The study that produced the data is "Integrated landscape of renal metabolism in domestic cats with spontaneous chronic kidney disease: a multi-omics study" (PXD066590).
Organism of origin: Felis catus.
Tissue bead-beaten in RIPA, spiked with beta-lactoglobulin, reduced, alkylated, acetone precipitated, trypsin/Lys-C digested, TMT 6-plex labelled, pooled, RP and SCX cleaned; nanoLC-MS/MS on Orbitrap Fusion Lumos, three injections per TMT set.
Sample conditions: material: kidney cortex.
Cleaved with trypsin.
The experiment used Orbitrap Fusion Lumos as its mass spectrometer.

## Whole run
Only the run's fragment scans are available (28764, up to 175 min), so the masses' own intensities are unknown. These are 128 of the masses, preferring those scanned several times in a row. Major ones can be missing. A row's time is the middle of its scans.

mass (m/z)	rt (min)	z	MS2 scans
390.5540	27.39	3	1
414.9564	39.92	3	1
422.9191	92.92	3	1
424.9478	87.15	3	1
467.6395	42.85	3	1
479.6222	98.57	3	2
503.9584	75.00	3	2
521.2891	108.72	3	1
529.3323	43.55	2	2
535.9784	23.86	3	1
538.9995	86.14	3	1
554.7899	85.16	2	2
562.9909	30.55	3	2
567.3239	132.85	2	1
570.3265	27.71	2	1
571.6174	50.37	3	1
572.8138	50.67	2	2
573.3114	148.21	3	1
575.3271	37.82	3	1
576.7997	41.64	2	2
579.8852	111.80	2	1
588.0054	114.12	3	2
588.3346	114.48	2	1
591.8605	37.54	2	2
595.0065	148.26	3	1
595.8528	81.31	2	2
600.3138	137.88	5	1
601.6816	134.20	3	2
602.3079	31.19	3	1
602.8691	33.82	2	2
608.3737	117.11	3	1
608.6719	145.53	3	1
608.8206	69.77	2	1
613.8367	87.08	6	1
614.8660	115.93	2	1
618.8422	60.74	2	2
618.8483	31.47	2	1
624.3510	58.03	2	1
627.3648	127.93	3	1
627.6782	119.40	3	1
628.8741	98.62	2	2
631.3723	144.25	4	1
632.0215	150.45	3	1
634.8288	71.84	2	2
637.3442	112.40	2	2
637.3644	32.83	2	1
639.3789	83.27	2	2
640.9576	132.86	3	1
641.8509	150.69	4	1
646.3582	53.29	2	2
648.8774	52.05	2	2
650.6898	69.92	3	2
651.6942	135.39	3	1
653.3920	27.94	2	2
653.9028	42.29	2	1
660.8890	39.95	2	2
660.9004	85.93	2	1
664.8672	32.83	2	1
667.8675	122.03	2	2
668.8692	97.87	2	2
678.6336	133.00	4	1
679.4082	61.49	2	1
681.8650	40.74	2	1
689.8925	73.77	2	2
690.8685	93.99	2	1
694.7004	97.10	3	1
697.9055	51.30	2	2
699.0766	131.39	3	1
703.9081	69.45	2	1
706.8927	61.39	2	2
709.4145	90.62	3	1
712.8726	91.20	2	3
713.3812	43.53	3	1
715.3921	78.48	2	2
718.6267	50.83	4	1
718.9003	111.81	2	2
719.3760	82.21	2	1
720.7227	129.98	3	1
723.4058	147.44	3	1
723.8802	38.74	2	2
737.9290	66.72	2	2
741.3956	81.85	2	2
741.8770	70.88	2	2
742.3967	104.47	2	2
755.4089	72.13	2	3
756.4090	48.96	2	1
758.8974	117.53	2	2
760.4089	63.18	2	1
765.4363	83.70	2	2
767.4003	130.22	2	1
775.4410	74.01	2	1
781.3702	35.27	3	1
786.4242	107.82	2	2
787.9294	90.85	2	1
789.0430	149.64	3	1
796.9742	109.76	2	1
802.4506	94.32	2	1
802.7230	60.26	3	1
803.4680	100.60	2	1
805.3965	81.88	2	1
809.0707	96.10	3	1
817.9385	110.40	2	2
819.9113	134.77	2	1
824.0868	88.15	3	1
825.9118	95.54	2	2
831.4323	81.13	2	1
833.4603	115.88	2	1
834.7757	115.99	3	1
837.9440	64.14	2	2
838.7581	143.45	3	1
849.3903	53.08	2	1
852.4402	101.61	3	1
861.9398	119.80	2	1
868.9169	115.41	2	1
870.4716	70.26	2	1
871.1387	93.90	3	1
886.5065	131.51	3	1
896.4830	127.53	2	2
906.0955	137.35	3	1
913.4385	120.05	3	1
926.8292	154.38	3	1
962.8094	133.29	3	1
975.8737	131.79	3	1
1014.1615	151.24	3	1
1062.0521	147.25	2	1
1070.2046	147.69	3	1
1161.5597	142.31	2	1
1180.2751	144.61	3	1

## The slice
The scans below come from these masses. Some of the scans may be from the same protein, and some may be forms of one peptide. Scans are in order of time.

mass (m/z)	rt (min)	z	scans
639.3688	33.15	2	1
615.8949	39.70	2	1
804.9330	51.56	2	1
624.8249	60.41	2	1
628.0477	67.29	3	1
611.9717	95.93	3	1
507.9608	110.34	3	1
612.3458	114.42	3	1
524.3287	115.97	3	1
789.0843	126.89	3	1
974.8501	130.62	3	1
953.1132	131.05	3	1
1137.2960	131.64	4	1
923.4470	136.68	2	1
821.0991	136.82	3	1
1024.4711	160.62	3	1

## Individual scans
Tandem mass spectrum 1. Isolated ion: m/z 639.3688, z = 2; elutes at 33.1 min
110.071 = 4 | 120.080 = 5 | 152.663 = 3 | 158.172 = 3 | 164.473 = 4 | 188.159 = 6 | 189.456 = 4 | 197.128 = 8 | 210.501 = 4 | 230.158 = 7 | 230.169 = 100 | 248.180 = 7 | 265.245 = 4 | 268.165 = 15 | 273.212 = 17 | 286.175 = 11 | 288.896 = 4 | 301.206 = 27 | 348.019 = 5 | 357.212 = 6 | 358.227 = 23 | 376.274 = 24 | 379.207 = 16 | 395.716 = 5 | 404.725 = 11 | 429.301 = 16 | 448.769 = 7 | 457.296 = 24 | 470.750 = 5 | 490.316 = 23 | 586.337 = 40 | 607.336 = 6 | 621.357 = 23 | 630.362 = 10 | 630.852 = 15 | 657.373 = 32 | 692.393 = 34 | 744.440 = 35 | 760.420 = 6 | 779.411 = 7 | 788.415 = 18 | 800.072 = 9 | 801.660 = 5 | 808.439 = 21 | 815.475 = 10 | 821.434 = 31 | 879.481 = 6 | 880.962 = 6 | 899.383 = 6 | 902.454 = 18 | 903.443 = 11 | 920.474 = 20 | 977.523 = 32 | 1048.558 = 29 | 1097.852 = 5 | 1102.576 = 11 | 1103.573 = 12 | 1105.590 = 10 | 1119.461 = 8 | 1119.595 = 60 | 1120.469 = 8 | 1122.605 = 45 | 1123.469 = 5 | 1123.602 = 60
Fragment ions:
y1 +K(+229.16): 376.274
y2 +N: 490.316
y3 +M: 621.357
y4 +A: 692.393
y5 +E: 821.434
y7 +GV: 977.523
b1 +(+229.16)-A: 301.206
b2 +G: 358.227
b3 +V: 457.296
b4 +E: 586.337
b5 +A: 657.373
b6 +M: 788.415
b7 +N: 902.454
a1: 273.212
a3: 429.301
a6: 760.420
precursor-H2O++: 630.362
precursor-NH3++: 630.852
whole tag: 230.169
Suggested sequence: (+229.16)-AGVEAMNK(+229.16)
Match confidence: 99%
From: 2,4-dienoyl-CoA reductase 1 (NADK, A0ABI7YMC4)

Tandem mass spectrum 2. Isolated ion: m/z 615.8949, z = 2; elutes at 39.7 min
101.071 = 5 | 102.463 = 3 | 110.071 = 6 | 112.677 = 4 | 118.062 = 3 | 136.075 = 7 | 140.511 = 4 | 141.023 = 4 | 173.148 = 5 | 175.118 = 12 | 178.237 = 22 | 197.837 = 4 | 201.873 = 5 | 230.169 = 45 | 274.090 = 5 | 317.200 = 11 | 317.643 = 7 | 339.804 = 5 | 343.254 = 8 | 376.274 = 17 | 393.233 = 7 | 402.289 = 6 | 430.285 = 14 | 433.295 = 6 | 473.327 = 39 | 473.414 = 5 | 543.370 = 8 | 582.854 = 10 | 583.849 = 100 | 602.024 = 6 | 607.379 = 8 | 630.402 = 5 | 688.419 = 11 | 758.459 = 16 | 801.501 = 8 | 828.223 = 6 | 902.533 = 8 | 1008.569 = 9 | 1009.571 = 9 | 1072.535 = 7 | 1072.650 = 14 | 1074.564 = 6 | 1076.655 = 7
Fragment ions:
y1 +K(+229.16): 376.274
y2 +P: 473.327
y4 +SQ: 688.419
y5 +I: 801.501
b1 +(+229.16)-S: 317.200
b2 +I: 430.285
b3 +I: 543.370
b4 +S: 630.402
b5 +Q: 758.459
a2: 402.289
precursor-NH3++: 607.379
Q immonium: 101.071
whole tag: 230.169
Suggested sequence: (+229.16)-SIISQPK(+229.16)
Match confidence: 99%
From: CCHC-type domain-containing protein (A0ABI7ZV80)

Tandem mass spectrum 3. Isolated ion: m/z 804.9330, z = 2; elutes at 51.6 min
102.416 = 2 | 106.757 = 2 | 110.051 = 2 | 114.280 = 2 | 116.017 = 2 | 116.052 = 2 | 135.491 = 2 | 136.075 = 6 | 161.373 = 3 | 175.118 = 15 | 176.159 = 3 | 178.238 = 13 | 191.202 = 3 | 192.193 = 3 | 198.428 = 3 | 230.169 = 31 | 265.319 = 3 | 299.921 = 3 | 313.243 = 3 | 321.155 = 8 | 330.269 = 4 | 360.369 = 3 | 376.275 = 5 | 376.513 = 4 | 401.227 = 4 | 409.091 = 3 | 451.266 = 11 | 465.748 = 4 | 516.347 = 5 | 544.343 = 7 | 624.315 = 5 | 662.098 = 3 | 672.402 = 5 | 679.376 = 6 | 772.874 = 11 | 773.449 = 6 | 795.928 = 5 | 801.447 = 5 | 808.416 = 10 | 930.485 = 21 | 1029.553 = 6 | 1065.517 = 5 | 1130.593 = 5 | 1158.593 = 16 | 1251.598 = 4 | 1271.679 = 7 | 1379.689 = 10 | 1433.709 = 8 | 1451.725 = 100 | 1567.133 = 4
Fragment ions:
y1 +R: 175.118
y3 +LY: 451.266
y5 +VE: 679.376
y6 +E: 808.416
y8 +QE: 1065.517
y9 +W: 1251.598
b2 +K(+229.16)W: 544.343
b3 +Q: 672.402
b4 +E: 801.447
b5 +E: 930.485
b5++: 465.748
b6 +V: 1029.553
b7 +E: 1158.593
b8 +L: 1271.679
y2-NH3: 321.155
a1: 330.269
a2: 516.347
a4: 773.449
precursor-H2O++: 795.928
Y immonium: 136.075
whole tag: 230.169
Suggested sequence: K(+229.16)WQEEVELYR
Match confidence: 80%
Other contenders: (+229.16)-KWQEEVELYR (prob. 20%)
From: Apolipoprotein A-I (APOA1, A0ABI7YH13)

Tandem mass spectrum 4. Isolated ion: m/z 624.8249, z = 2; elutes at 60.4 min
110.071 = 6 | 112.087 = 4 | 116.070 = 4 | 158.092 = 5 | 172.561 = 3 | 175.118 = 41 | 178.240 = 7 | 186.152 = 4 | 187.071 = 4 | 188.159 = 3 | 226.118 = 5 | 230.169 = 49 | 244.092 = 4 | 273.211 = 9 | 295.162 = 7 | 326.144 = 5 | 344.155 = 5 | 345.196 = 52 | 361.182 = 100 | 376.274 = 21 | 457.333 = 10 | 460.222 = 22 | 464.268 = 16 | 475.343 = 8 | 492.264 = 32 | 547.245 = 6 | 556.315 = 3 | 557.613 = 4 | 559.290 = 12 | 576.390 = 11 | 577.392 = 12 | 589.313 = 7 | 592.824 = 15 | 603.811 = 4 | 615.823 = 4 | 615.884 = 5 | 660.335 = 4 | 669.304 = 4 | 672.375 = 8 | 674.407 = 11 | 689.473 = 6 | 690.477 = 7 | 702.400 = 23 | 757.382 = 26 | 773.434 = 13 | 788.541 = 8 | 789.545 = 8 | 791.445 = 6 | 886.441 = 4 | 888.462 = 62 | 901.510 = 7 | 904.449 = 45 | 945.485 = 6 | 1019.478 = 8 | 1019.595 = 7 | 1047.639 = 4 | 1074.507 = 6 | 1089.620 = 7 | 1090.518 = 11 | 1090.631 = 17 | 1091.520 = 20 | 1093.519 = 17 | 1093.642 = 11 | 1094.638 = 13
Fragment ions: nothing assigned
Suggested sequence: no peptide assigned
Several fragments fit a peptide of similar m/z: (+229.16)-DDVITVK(+229.16) (2+, m/z 624.38): y1 376.274, b2 460.222, y2 475.343, b3 559.290, y3 576.390, b4 672.375, y4 689.473, y5 788.541

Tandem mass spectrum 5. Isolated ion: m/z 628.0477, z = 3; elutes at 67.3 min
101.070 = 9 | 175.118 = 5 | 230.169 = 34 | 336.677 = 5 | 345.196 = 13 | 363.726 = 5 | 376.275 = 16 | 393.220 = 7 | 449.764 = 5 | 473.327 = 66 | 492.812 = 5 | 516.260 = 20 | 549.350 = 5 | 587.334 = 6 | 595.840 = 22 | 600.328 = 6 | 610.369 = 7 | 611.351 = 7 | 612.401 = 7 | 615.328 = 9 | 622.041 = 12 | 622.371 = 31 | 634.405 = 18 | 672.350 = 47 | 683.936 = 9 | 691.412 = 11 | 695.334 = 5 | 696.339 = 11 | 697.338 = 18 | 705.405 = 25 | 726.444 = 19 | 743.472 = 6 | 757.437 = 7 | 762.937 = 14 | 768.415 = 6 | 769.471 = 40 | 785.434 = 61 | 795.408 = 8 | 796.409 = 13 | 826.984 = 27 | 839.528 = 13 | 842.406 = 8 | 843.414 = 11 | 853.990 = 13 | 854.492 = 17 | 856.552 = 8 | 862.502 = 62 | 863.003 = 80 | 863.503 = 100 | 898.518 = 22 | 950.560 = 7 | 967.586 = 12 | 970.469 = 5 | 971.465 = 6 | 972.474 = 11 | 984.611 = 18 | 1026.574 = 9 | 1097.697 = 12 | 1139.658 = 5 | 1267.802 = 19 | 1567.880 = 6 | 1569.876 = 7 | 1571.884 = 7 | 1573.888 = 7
Fragment ions:
y1 +K(+229.16): 376.275
y2 +P: 473.327
y4 +NR: 743.472
y5 +L: 856.552
y6 +Q: 984.611
y6++: 492.812
y7 +I: 1097.697
y7++: 549.350
y9 +GL: 1267.802
y9++: 634.405
y10++ +V: 683.936
y12++ +GN: 769.471
b1 +(+229.16)-D: 345.196
b3 +GN: 516.260
b4 +V: 615.328
b5 +G: 672.350
b6 +L: 785.434
b7 +I: 898.518
b8 +Q: 1026.574
b9 +L: 1139.658
b11++ +NR: 705.405
y3-NH3: 612.401
y4-NH3: 726.444
y4-NH3++: 363.726
y5-NH3: 839.528
y6-NH3: 967.586
a4: 587.334
a6: 757.437
precursor-H2O+++: 622.041
precursor-NH3+++: 622.371
Q immonium: 101.070
whole tag: 230.169
Suggested sequence: (+229.16)-DGNVGLIQLNRPK(+229.16)
Match confidence: 99%
From: Enoyl-CoA hydratase, mitochondrial (A0ABI7X9J1)

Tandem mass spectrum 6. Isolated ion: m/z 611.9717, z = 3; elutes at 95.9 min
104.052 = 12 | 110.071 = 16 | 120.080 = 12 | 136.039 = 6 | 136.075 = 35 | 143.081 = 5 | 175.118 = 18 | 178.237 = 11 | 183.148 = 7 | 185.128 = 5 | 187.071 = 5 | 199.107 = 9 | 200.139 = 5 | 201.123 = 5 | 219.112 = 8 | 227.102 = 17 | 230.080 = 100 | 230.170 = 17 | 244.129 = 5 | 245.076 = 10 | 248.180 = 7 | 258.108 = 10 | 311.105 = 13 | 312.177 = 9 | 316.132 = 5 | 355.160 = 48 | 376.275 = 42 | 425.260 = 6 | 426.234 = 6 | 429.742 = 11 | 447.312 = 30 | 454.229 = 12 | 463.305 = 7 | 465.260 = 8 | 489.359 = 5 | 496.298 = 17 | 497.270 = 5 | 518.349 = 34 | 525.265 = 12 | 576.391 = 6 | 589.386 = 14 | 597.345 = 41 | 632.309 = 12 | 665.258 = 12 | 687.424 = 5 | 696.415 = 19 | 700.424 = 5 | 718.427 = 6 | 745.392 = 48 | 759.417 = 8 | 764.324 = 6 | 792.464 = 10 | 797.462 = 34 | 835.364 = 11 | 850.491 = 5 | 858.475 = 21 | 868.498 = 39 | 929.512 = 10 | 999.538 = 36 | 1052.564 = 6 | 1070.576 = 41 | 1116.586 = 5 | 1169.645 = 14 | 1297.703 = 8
Fragment ions:
y1 +R: 175.118
y2 +H: 312.177
y3 +L: 425.260
y4 +A: 496.298
y5 +T: 597.345
y6 +V: 696.415
y7 +T: 797.462
y8 +A: 868.498
y9 +M: 999.538
y10 +A: 1070.576
y11 +V: 1169.645
y12 +Q: 1297.703
b2 +YM(+15.99): 311.105
b5 +PEQ: 665.258
b6 +V: 764.324
b7 +A: 835.364
y8-H2O: 850.491
y10-H2O: 1052.564
int(PEQ): 355.160
int(PEQV): 454.229
int(PEQVA): 525.265
M immonium: 104.052
H immonium: 110.071
Y immonium: 136.075
Suggested sequence: YM(+15.99)PEQVAMATVTALHR
Match confidence: 99%
From: Fructose-bisphosphate aldolase (ALDOB, A0ABI7WN22)

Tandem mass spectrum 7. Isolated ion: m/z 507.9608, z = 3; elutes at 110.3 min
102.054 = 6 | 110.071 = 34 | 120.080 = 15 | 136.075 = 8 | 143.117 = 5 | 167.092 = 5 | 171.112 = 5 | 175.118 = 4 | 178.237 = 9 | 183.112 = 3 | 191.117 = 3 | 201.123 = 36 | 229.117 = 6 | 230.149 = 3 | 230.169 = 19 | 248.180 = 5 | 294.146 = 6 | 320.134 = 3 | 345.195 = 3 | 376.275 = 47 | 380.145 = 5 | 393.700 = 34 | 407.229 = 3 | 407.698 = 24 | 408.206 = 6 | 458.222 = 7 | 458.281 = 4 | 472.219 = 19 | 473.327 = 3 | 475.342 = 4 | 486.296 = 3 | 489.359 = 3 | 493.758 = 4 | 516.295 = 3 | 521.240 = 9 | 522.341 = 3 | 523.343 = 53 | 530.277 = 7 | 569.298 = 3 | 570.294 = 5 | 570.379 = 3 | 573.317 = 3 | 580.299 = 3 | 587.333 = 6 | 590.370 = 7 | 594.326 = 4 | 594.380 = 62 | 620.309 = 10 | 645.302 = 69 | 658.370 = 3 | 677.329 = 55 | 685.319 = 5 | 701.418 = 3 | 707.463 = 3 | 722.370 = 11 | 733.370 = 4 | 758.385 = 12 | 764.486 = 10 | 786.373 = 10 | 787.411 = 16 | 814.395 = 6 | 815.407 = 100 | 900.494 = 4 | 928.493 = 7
Fragment ions:
y1 +K(+229.16): 376.275
y2 +F: 523.343
y3 +A: 594.380
y4 +I: 707.463
y5 +G: 764.486
b1 +(+229.16)-N(+0.98): 345.195
b3 +GQ: 530.277
b4 +D: 645.302
b5 +L: 758.385
b6 +G: 815.407
b7 +I: 928.493
a6: 787.411
a7: 900.494
int(LG-CO): 143.117
int(LG): 171.112
int(DL-CO): 201.123
int(DL): 229.117
F immonium: 120.080
whole tag: 230.169
Suggested sequence: (+229.16)-N(+0.98)GQDLGIAFK(+229.16)
Match confidence: 99%
From: Uncharacterized protein (HNRNPU, A0ABI7WM29)

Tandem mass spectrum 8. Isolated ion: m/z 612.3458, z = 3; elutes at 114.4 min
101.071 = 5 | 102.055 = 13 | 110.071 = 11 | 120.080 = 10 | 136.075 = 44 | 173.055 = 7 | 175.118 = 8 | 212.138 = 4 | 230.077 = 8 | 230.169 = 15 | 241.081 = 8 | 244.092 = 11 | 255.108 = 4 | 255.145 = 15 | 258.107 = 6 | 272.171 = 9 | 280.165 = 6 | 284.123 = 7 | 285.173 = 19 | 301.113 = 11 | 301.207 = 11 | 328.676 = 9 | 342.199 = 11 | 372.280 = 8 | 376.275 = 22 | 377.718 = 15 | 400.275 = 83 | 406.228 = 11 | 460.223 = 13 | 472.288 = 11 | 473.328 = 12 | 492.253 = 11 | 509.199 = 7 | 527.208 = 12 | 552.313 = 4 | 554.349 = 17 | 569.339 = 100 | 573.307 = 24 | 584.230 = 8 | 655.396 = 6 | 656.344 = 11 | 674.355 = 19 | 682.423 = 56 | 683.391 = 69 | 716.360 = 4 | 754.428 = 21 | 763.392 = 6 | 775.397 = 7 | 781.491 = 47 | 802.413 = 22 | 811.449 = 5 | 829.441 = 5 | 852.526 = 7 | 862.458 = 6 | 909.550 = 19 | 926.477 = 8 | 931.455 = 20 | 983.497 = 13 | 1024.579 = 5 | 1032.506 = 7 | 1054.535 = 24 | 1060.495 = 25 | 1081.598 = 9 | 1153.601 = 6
Fragment ions:
y1 +R: 175.118
y2 +P: 272.171
y4 +SL: 472.288
y5 +P: 569.339
y5++: 285.173
y6 +L: 682.423
y7 +V: 781.491
y8 +A: 852.526
y9 +G: 909.550
y10 +D: 1024.579
y11 +G: 1081.598
b1 +(+229.16)-A: 301.207
b2 +V: 400.275
b4 +PG: 554.349
b5 +E: 683.391
b6 +A: 754.428
b7 +G: 811.449
b8 +D: 926.477
b9 +G: 983.497
b10 +A: 1054.535
b11 +V: 1153.601
y2-NH3: 255.145
y5-NH3: 552.313
a2: 372.280
a5: 655.396
int(GD): 173.055
int(GDG): 230.077
int(AGD): 244.092
int(GEA): 258.107
int(PGE): 284.123
int(AGDG): 301.113
int(PGEAGD): 527.208
E immonium: 102.055
whole tag: 230.169
Suggested sequence: (+229.16)-AVPGEAGDGAVLPSLPR
Match confidence: 99%
From: Regulator of microtubule dynamics protein 3 (RMDN3, A0ABI7XJ25)

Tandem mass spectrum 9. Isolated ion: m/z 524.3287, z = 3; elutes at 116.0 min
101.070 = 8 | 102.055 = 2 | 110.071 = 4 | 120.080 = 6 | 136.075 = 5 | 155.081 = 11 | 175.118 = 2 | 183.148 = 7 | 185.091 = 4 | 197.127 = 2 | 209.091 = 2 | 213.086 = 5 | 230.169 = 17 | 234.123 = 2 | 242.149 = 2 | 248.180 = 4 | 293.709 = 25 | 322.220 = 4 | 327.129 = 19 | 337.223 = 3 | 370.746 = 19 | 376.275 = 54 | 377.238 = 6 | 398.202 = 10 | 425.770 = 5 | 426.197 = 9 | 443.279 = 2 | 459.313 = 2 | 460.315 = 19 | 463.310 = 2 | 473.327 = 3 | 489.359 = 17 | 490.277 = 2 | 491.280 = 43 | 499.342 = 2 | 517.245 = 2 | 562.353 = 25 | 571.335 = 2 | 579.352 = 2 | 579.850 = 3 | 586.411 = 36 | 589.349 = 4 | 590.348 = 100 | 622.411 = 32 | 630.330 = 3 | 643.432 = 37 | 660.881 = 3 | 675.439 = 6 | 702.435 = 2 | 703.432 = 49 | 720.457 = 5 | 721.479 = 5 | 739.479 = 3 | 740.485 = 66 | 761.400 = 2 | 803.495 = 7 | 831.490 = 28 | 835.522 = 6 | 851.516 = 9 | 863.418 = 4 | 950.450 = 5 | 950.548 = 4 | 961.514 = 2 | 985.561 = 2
Fragment ions:
y1 +K(+229.16): 376.275
y2 +I: 489.359
y3 +P: 586.411
y3++: 293.709
y4 +G: 643.432
y4++: 322.220
y5 +P: 740.485
y5++: 370.746
b1 +(+229.16)-F: 377.238
b2 +N: 491.280
b3 +V: 590.348
b4 +I: 703.432
b5 +Q: 831.490
b7 +PG: 985.561
y6-NH3: 851.516
a3: 562.353
a4: 675.439
a5: 803.495
int(PG): 155.081
int(IQ): 242.149
Q immonium: 101.070
F immonium: 120.080
whole tag: 230.169
Suggested sequence: (+229.16)-FNVIQPGPIK(+229.16)
Match confidence: 99%
From: 2,4-dienoyl-CoA reductase 1 (NADK, A0ABI7YMC4)

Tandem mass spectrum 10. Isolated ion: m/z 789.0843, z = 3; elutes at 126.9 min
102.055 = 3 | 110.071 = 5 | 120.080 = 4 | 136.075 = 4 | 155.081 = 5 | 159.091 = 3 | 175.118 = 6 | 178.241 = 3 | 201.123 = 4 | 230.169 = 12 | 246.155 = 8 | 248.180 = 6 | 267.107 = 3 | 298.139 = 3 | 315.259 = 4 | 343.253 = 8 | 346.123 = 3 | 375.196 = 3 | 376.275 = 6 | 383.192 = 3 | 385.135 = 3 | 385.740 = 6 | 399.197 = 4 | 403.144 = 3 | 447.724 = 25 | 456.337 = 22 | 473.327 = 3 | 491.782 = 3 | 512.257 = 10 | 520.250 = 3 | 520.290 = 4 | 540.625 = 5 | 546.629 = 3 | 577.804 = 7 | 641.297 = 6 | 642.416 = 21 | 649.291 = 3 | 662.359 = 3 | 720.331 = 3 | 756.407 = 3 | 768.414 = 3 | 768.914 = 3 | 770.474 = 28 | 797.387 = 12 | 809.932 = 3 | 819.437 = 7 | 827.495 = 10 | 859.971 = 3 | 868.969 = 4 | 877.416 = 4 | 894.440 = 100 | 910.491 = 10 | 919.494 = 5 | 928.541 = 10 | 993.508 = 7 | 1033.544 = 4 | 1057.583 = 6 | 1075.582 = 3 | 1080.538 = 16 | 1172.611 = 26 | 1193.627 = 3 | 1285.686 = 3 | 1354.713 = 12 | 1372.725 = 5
Fragment ions:
y1 +R: 175.118
y2 +A: 246.155
y3 +E: 375.196
y4 +H: 512.257
y5 +E: 641.297
y7 +GV: 797.387
y7++: 399.197
y8 +P: 894.440
y8++: 447.724
y9 +V: 993.508
y10 +S: 1080.538
y11 +L: 1193.627
b1 +(+229.16)-I: 343.253
b2 +L: 456.337
b3 +W: 642.416
b4 +Q: 770.474
b5 +G: 827.495
b6 +T: 928.541
b7 +E: 1057.583
b8 +D: 1172.611
b9 +L: 1285.686
b10 +S: 1372.725
y8-NH3: 877.416
b10-H2O: 1354.713
a1: 315.259
int(PG): 155.081
int(LS): 201.123
int(EH): 267.107
int(TED): 346.123
int(PGVE): 383.192
int(GTED): 403.144
int(PGVEH): 520.250
int(PGVEHE): 649.291
E immonium: 102.055
H immonium: 110.071
W immonium: 159.091
whole tag: 230.169
Suggested sequence: (+229.16)-ILWQGTEDLSVPGVEHEAR
Match confidence: 99%
From: Phosphodiesterase 6D (A0ABI7ZJQ6)

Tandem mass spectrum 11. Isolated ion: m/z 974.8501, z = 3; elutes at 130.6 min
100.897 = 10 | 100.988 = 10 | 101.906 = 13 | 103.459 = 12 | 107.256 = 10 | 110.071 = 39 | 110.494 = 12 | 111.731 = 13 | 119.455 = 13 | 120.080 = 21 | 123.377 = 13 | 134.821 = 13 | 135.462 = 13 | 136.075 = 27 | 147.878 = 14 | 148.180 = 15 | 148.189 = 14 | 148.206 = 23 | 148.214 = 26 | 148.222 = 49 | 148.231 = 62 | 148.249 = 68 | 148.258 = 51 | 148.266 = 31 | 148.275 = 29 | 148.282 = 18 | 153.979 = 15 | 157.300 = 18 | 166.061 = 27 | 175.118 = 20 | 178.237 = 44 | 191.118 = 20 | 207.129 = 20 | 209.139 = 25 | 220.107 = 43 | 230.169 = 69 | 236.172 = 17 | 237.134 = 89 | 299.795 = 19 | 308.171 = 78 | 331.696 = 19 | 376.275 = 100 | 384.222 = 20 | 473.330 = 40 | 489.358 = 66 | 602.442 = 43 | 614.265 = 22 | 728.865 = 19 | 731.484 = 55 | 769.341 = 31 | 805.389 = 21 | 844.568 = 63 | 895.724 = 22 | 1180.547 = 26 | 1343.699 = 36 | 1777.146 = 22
Fragment ions:
y1 +K(+229.16): 376.275
y2 +I: 489.358
y3 +L: 602.442
y4 +E: 731.484
y5 +L: 844.568
y21++: 1343.699
b2 +VH: 237.134
b3 +A: 308.171
b10: 1180.547
b13++ +PEM: 769.341
a2: 209.139
H immonium: 110.071
whole tag: 230.169
Suggested sequence: VHAVQC(+57.02)DVRDPEMVQNTVLELIK(+229.16)
Match confidence: 90%
From: 2,4-dienoyl-CoA reductase 1 (NADK, A0ABI7YMC4)

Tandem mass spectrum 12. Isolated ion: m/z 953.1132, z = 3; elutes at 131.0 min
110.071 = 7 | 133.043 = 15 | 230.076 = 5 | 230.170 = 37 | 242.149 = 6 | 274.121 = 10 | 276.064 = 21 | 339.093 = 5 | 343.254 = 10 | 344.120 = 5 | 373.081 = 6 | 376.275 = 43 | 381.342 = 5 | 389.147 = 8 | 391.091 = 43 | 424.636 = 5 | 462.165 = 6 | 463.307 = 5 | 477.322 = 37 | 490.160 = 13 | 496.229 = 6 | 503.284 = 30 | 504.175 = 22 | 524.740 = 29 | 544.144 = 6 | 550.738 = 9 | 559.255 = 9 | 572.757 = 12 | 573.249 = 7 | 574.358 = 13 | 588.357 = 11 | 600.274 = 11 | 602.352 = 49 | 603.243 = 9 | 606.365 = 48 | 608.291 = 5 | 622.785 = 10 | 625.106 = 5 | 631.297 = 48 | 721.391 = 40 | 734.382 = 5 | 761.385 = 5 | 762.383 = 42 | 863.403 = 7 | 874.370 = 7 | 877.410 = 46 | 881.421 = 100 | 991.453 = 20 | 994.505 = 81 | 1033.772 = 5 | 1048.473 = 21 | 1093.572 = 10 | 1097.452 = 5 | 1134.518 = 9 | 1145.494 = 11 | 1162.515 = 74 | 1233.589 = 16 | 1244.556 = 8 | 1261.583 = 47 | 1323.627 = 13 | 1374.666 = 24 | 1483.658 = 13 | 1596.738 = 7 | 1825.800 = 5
Fragment ions:
y1 +K(+229.16): 376.275
y2 +T: 477.322
y3 +E: 606.365
y4 +D: 721.391
y5 +C(+57.02): 881.421
y6 +I: 994.505
y7 +V: 1093.572
y9 +DD: 1323.627
y10 +C(+57.02): 1483.658
y11 +L: 1596.738
b1 +(+229.16)-I: 343.254
b2 +C(+57.02): 503.284
b3 +V: 602.352
b4 +C(+57.02): 762.383
b5 +D: 877.410
b6 +N: 991.453
b7 +G: 1048.473
b8 +N: 1162.515
b9 +V: 1261.583
b10 +L: 1374.666
y3-H2O: 588.357
y5-H2O: 863.403
b8-NH3: 1145.494
b9-NH3: 1244.556
a3: 574.358
a4: 734.382
a8: 1134.518
a9: 1233.589
int(DN): 230.076
int(LC(+57.02)): 274.121
int(C(+57.02)D): 276.064
int(LC(+57.02)D): 389.147
int(C(+57.02)DD): 391.091
int(C(+57.02)DDV): 490.160
int(LC(+57.02)DD): 504.175
C(cam) immonium: 133.043
whole tag: 230.170
Suggested sequence: (+229.16)-IC(+57.02)VC(+57.02)DNGNVLC(+57.02)DDVIC(+57.02)DETK(+229.16)
Match confidence: 99%
From: Collagen type I alpha 1 chain (COL1A1, A0ABI7YWL3)

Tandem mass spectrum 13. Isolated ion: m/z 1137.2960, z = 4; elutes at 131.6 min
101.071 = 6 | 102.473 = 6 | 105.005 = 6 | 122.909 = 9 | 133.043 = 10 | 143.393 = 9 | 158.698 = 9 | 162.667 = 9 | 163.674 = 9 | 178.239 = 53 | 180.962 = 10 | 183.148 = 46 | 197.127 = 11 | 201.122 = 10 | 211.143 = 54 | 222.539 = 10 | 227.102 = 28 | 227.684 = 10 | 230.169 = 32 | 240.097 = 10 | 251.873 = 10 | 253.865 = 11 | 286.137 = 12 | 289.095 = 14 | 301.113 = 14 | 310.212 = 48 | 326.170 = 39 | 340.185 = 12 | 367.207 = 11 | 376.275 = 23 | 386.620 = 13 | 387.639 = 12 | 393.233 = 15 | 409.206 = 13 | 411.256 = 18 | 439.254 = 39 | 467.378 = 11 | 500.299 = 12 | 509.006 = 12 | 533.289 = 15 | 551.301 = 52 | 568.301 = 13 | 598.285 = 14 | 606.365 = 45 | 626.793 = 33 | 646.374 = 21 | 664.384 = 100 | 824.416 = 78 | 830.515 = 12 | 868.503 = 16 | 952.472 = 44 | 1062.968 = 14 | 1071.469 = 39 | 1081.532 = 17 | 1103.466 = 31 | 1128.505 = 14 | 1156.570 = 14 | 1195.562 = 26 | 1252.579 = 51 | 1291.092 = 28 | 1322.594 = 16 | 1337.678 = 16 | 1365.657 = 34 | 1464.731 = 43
Fragment ions:
y1 +K(+229.16): 376.275
y3 +TE: 606.365
y5 +YV: 868.503
y16++: 1103.466
y20++: 1322.594
b1 +(+229.16)-Y: 393.233
b3 +AS: 551.301
b4 +I: 664.384
b5 +C(+57.02): 824.416
b6 +Q: 952.472
b8 +QN(+0.98): 1195.562
b9 +G: 1252.579
b10 +L: 1365.657
b11 +V: 1464.731
y16-CH4SO++: 1071.469
b3-H2O: 533.289
b4-H2O: 646.374
int(PI-CO): 183.148
int(VP): 197.127
int(SI): 201.122
int(PI): 211.143
int(EP): 227.102
int(N(+0.98)GL): 286.137
int(C(+57.02)Q): 289.095
int(QN(+0.98)G): 301.113
int(LVP): 310.212
int(VEP): 326.170
int(PIVE): 439.254
Q immonium: 101.071
C(cam) immonium: 133.043
whole tag: 230.169
Suggested sequence: (+229.16)-YASIC(+57.02)QQN(+0.98)GLVPIVEPEVLPDGDHDM(+15.99)EHC(+57.02)QYVTEK(+229.16)
Match confidence: 75%
Other contenders: (+229.16)-YASIC(+57.02)QQ(+0.98)NGLVPIVEPEVLPDGDHDM(+15.99)EHC(+57.02)QYVTEK(+229.16) (prob. 15%)
From: Fructose-bisphosphate aldolase (ALDOB, A0ABI7WN22)

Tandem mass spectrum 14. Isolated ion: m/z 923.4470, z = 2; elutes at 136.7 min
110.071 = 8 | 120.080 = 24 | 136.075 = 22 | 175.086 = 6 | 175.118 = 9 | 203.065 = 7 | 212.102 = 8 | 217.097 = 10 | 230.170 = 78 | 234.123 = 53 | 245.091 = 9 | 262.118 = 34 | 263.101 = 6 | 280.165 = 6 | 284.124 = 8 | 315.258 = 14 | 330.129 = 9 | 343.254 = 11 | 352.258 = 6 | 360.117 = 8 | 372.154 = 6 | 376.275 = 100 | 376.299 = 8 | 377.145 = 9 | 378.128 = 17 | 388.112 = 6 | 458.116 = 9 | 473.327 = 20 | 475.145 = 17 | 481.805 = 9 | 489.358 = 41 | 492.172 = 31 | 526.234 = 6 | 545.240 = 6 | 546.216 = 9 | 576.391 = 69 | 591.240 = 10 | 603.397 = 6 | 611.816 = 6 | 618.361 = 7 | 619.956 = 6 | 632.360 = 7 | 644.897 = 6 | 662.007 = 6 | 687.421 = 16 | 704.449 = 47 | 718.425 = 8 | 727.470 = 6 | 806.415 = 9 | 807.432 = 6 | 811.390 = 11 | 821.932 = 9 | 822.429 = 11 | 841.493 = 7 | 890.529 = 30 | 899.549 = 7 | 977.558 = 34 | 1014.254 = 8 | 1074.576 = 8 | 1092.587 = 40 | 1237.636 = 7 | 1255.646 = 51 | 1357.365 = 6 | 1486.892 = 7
Fragment ions:
y1 +K(+229.16): 376.275
y2 +I: 489.358
y3 +S: 576.391
y4 +Q: 704.449
y5 +W: 890.529
y6 +S: 977.558
y7 +D: 1092.587
y8 +Y: 1255.646
b2 +NF: 262.118
b3 +D: 377.145
b4 +D: 492.172
b5 +V: 591.240
y4-NH3: 687.421
y7-H2O: 1074.576
y8-H2O: 1237.636
b2-NH3: 245.091
b3-NH3: 360.117
b4-NH3: 475.145
a2: 234.123
int(DS): 203.065
int(FD): 263.101
int(DDV): 330.129
int(FDD): 378.128
F immonium: 120.080
Y immonium: 136.075
whole tag: 230.170
Suggested sequence: NFDDVYDSWQSIK(+229.16)
Match confidence: 99%
From: Alpha-galactosidase (GLA, A0ABI7Y955)

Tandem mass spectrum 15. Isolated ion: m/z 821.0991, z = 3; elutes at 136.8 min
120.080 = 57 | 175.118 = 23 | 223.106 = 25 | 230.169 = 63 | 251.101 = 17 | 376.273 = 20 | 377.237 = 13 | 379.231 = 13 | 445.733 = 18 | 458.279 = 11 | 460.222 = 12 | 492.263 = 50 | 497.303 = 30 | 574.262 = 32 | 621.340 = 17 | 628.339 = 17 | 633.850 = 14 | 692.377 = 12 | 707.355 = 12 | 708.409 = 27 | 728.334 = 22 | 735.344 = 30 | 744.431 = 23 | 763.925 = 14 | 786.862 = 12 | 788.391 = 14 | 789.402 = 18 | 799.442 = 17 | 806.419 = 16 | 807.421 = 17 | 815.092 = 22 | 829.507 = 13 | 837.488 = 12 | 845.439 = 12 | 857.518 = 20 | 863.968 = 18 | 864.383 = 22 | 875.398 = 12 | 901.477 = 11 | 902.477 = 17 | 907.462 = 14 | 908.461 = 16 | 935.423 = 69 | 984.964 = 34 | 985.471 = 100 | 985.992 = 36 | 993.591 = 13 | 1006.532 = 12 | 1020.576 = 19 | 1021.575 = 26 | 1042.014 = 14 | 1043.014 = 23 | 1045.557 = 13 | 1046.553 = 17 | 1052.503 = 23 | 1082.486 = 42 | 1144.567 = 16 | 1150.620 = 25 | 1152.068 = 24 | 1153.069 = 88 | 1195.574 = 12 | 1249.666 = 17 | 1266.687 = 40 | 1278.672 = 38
Fragment ions:
y1 +K(+229.16): 376.273
y6: 993.591
y6++: 497.303
y9 +SGE: 1266.687
y9++: 633.850
y11++ +FI: 763.925
y12++ +A: 799.442
y13++ +E: 863.968
y17++: 1043.014
b1 +(+229.16)-F: 377.237
b2 +D: 492.263
b5 +GGE: 735.344
b6 +E: 864.383
b7 +A: 935.423
b8 +F: 1082.486
b9 +I: 1195.574
y5-NH3: 829.507
y9-NH3: 1249.666
a5: 707.355
precursor-H2O+++: 815.092
F immonium: 120.080
whole tag: 230.169
Suggested sequence: (+229.16)-FDGGEEAFISGEFNSLRK(+229.16)
Match confidence: 99%
From: 2,4-dienoyl-CoA reductase 1 (NADK, A0ABI7YMC4)

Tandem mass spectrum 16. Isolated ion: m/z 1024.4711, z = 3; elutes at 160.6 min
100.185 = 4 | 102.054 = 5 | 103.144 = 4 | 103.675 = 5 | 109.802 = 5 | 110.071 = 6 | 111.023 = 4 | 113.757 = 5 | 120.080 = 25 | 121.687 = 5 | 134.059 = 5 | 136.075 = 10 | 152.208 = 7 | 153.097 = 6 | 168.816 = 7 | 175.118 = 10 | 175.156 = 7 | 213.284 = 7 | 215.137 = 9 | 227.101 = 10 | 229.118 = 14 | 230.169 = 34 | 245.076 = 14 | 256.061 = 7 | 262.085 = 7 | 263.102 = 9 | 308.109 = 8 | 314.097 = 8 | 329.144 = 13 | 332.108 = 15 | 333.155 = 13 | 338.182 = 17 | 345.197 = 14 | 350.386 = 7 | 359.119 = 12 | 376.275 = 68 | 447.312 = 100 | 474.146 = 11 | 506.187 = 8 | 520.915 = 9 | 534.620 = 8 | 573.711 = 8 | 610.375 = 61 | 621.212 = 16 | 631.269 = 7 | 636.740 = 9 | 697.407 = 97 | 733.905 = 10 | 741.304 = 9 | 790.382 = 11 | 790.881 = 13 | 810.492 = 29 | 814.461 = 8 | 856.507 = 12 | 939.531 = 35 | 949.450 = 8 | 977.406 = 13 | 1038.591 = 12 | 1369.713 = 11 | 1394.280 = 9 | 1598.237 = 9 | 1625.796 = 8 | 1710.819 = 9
Fragment ions:
y1 +K(+229.16): 376.275
y2 +A: 447.312
y3 +Y: 610.375
y4 +S: 697.407
y5 +L: 810.492
y6 +E: 939.531
y7 +V: 1038.591
y10 +SDE: 1369.713
b2 +FD: 263.102
b4 +EN: 506.187
b5 +D: 621.212
int(IT): 215.137
int(EV): 229.118
int(DE): 245.076
int(TC(+57.02)): 262.085
int(ESD-H2O): 314.097
int(NDV): 329.144
int(ESD): 332.108
int(FAN): 333.155
int(DEN): 359.119
int(DEND): 474.146
E immonium: 102.054
F immonium: 120.080
Y immonium: 136.075
whole tag: 230.169
Suggested sequence: FDENDVITC(+57.02)FANFESDEVELSYAK(+229.16)
Match confidence: 90%
From: Uncharacterized protein (HNRNPU, A0ABI7WM29)

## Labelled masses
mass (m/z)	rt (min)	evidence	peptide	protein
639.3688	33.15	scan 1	(+229.16)-AGVEAMNK(+229.16)	NADK
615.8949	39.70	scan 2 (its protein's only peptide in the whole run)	(+229.16)-SIISQPK(+229.16)	CCHC-type domain-containing protein (A0ABI7ZV80) (rests on one peptide)
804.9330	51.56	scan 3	K(+229.16)WQEEVELYR (site uncertain)	APOA1
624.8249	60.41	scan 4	unassigned	-
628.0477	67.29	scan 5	(+229.16)-DGNVGLIQLNRPK(+229.16)	Enoyl-CoA hydratase, mitochondrial (A0ABI7X9J1)
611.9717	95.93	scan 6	YM(+15.99)PEQVAMATVTALHR	ALDOB
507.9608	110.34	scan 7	(+229.16)-N(+0.98)GQDLGIAFK(+229.16)	HNRNPU
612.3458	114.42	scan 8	(+229.16)-AVPGEAGDGAVLPSLPR	RMDN3
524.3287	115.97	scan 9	(+229.16)-FNVIQPGPIK(+229.16)	NADK
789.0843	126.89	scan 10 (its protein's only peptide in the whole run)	(+229.16)-ILWQGTEDLSVPGVEHEAR	Phosphodiesterase 6D (A0ABI7ZJQ6) (rests on one peptide)
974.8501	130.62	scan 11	VHAVQC(+57.02)DVRDPEMVQNTVLELIK(+229.16)	NADK
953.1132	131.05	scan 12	(+229.16)-IC(+57.02)VC(+57.02)DNGNVLC(+57.02)DDVIC(+57.02)DETK(+229.16)	COL1A1
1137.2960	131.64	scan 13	(+229.16)-YASIC(+57.02)QQN(+0.98)GLVPIVEPEVLPDGDHDM(+15.99)EHC(+57.02)QYVTEK(+229.16) (site uncertain)	ALDOB
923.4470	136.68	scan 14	NFDDVYDSWQSIK(+229.16)	GLA
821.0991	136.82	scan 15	(+229.16)-FDGGEEAFISGEFNSLRK(+229.16)	NADK
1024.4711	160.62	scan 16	FDENDVITC(+57.02)FANFESDEVELSYAK(+229.16)	HNRNPU

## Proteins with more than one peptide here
- Scans 1, 9, 11 and 15: 4 peptides of 2,4-dienoyl-CoA reductase 1 (NADK, A0ABI7YMC4). These scans cover residues 308-330, 412-419, 432-441 and 496-513 of its 532 residues.
- Scans 6 and 13: 2 peptides of Fructose-bisphosphate aldolase (ALDOB, A0ABI7WN22). These scans cover residues 202-236 and 272-287 of its 392 residues.
- Scans 7 and 16: 2 peptides of Uncharacterized protein (HNRNPU, A0ABI7WM29). These scans cover residues 400-433 of its 825 residues.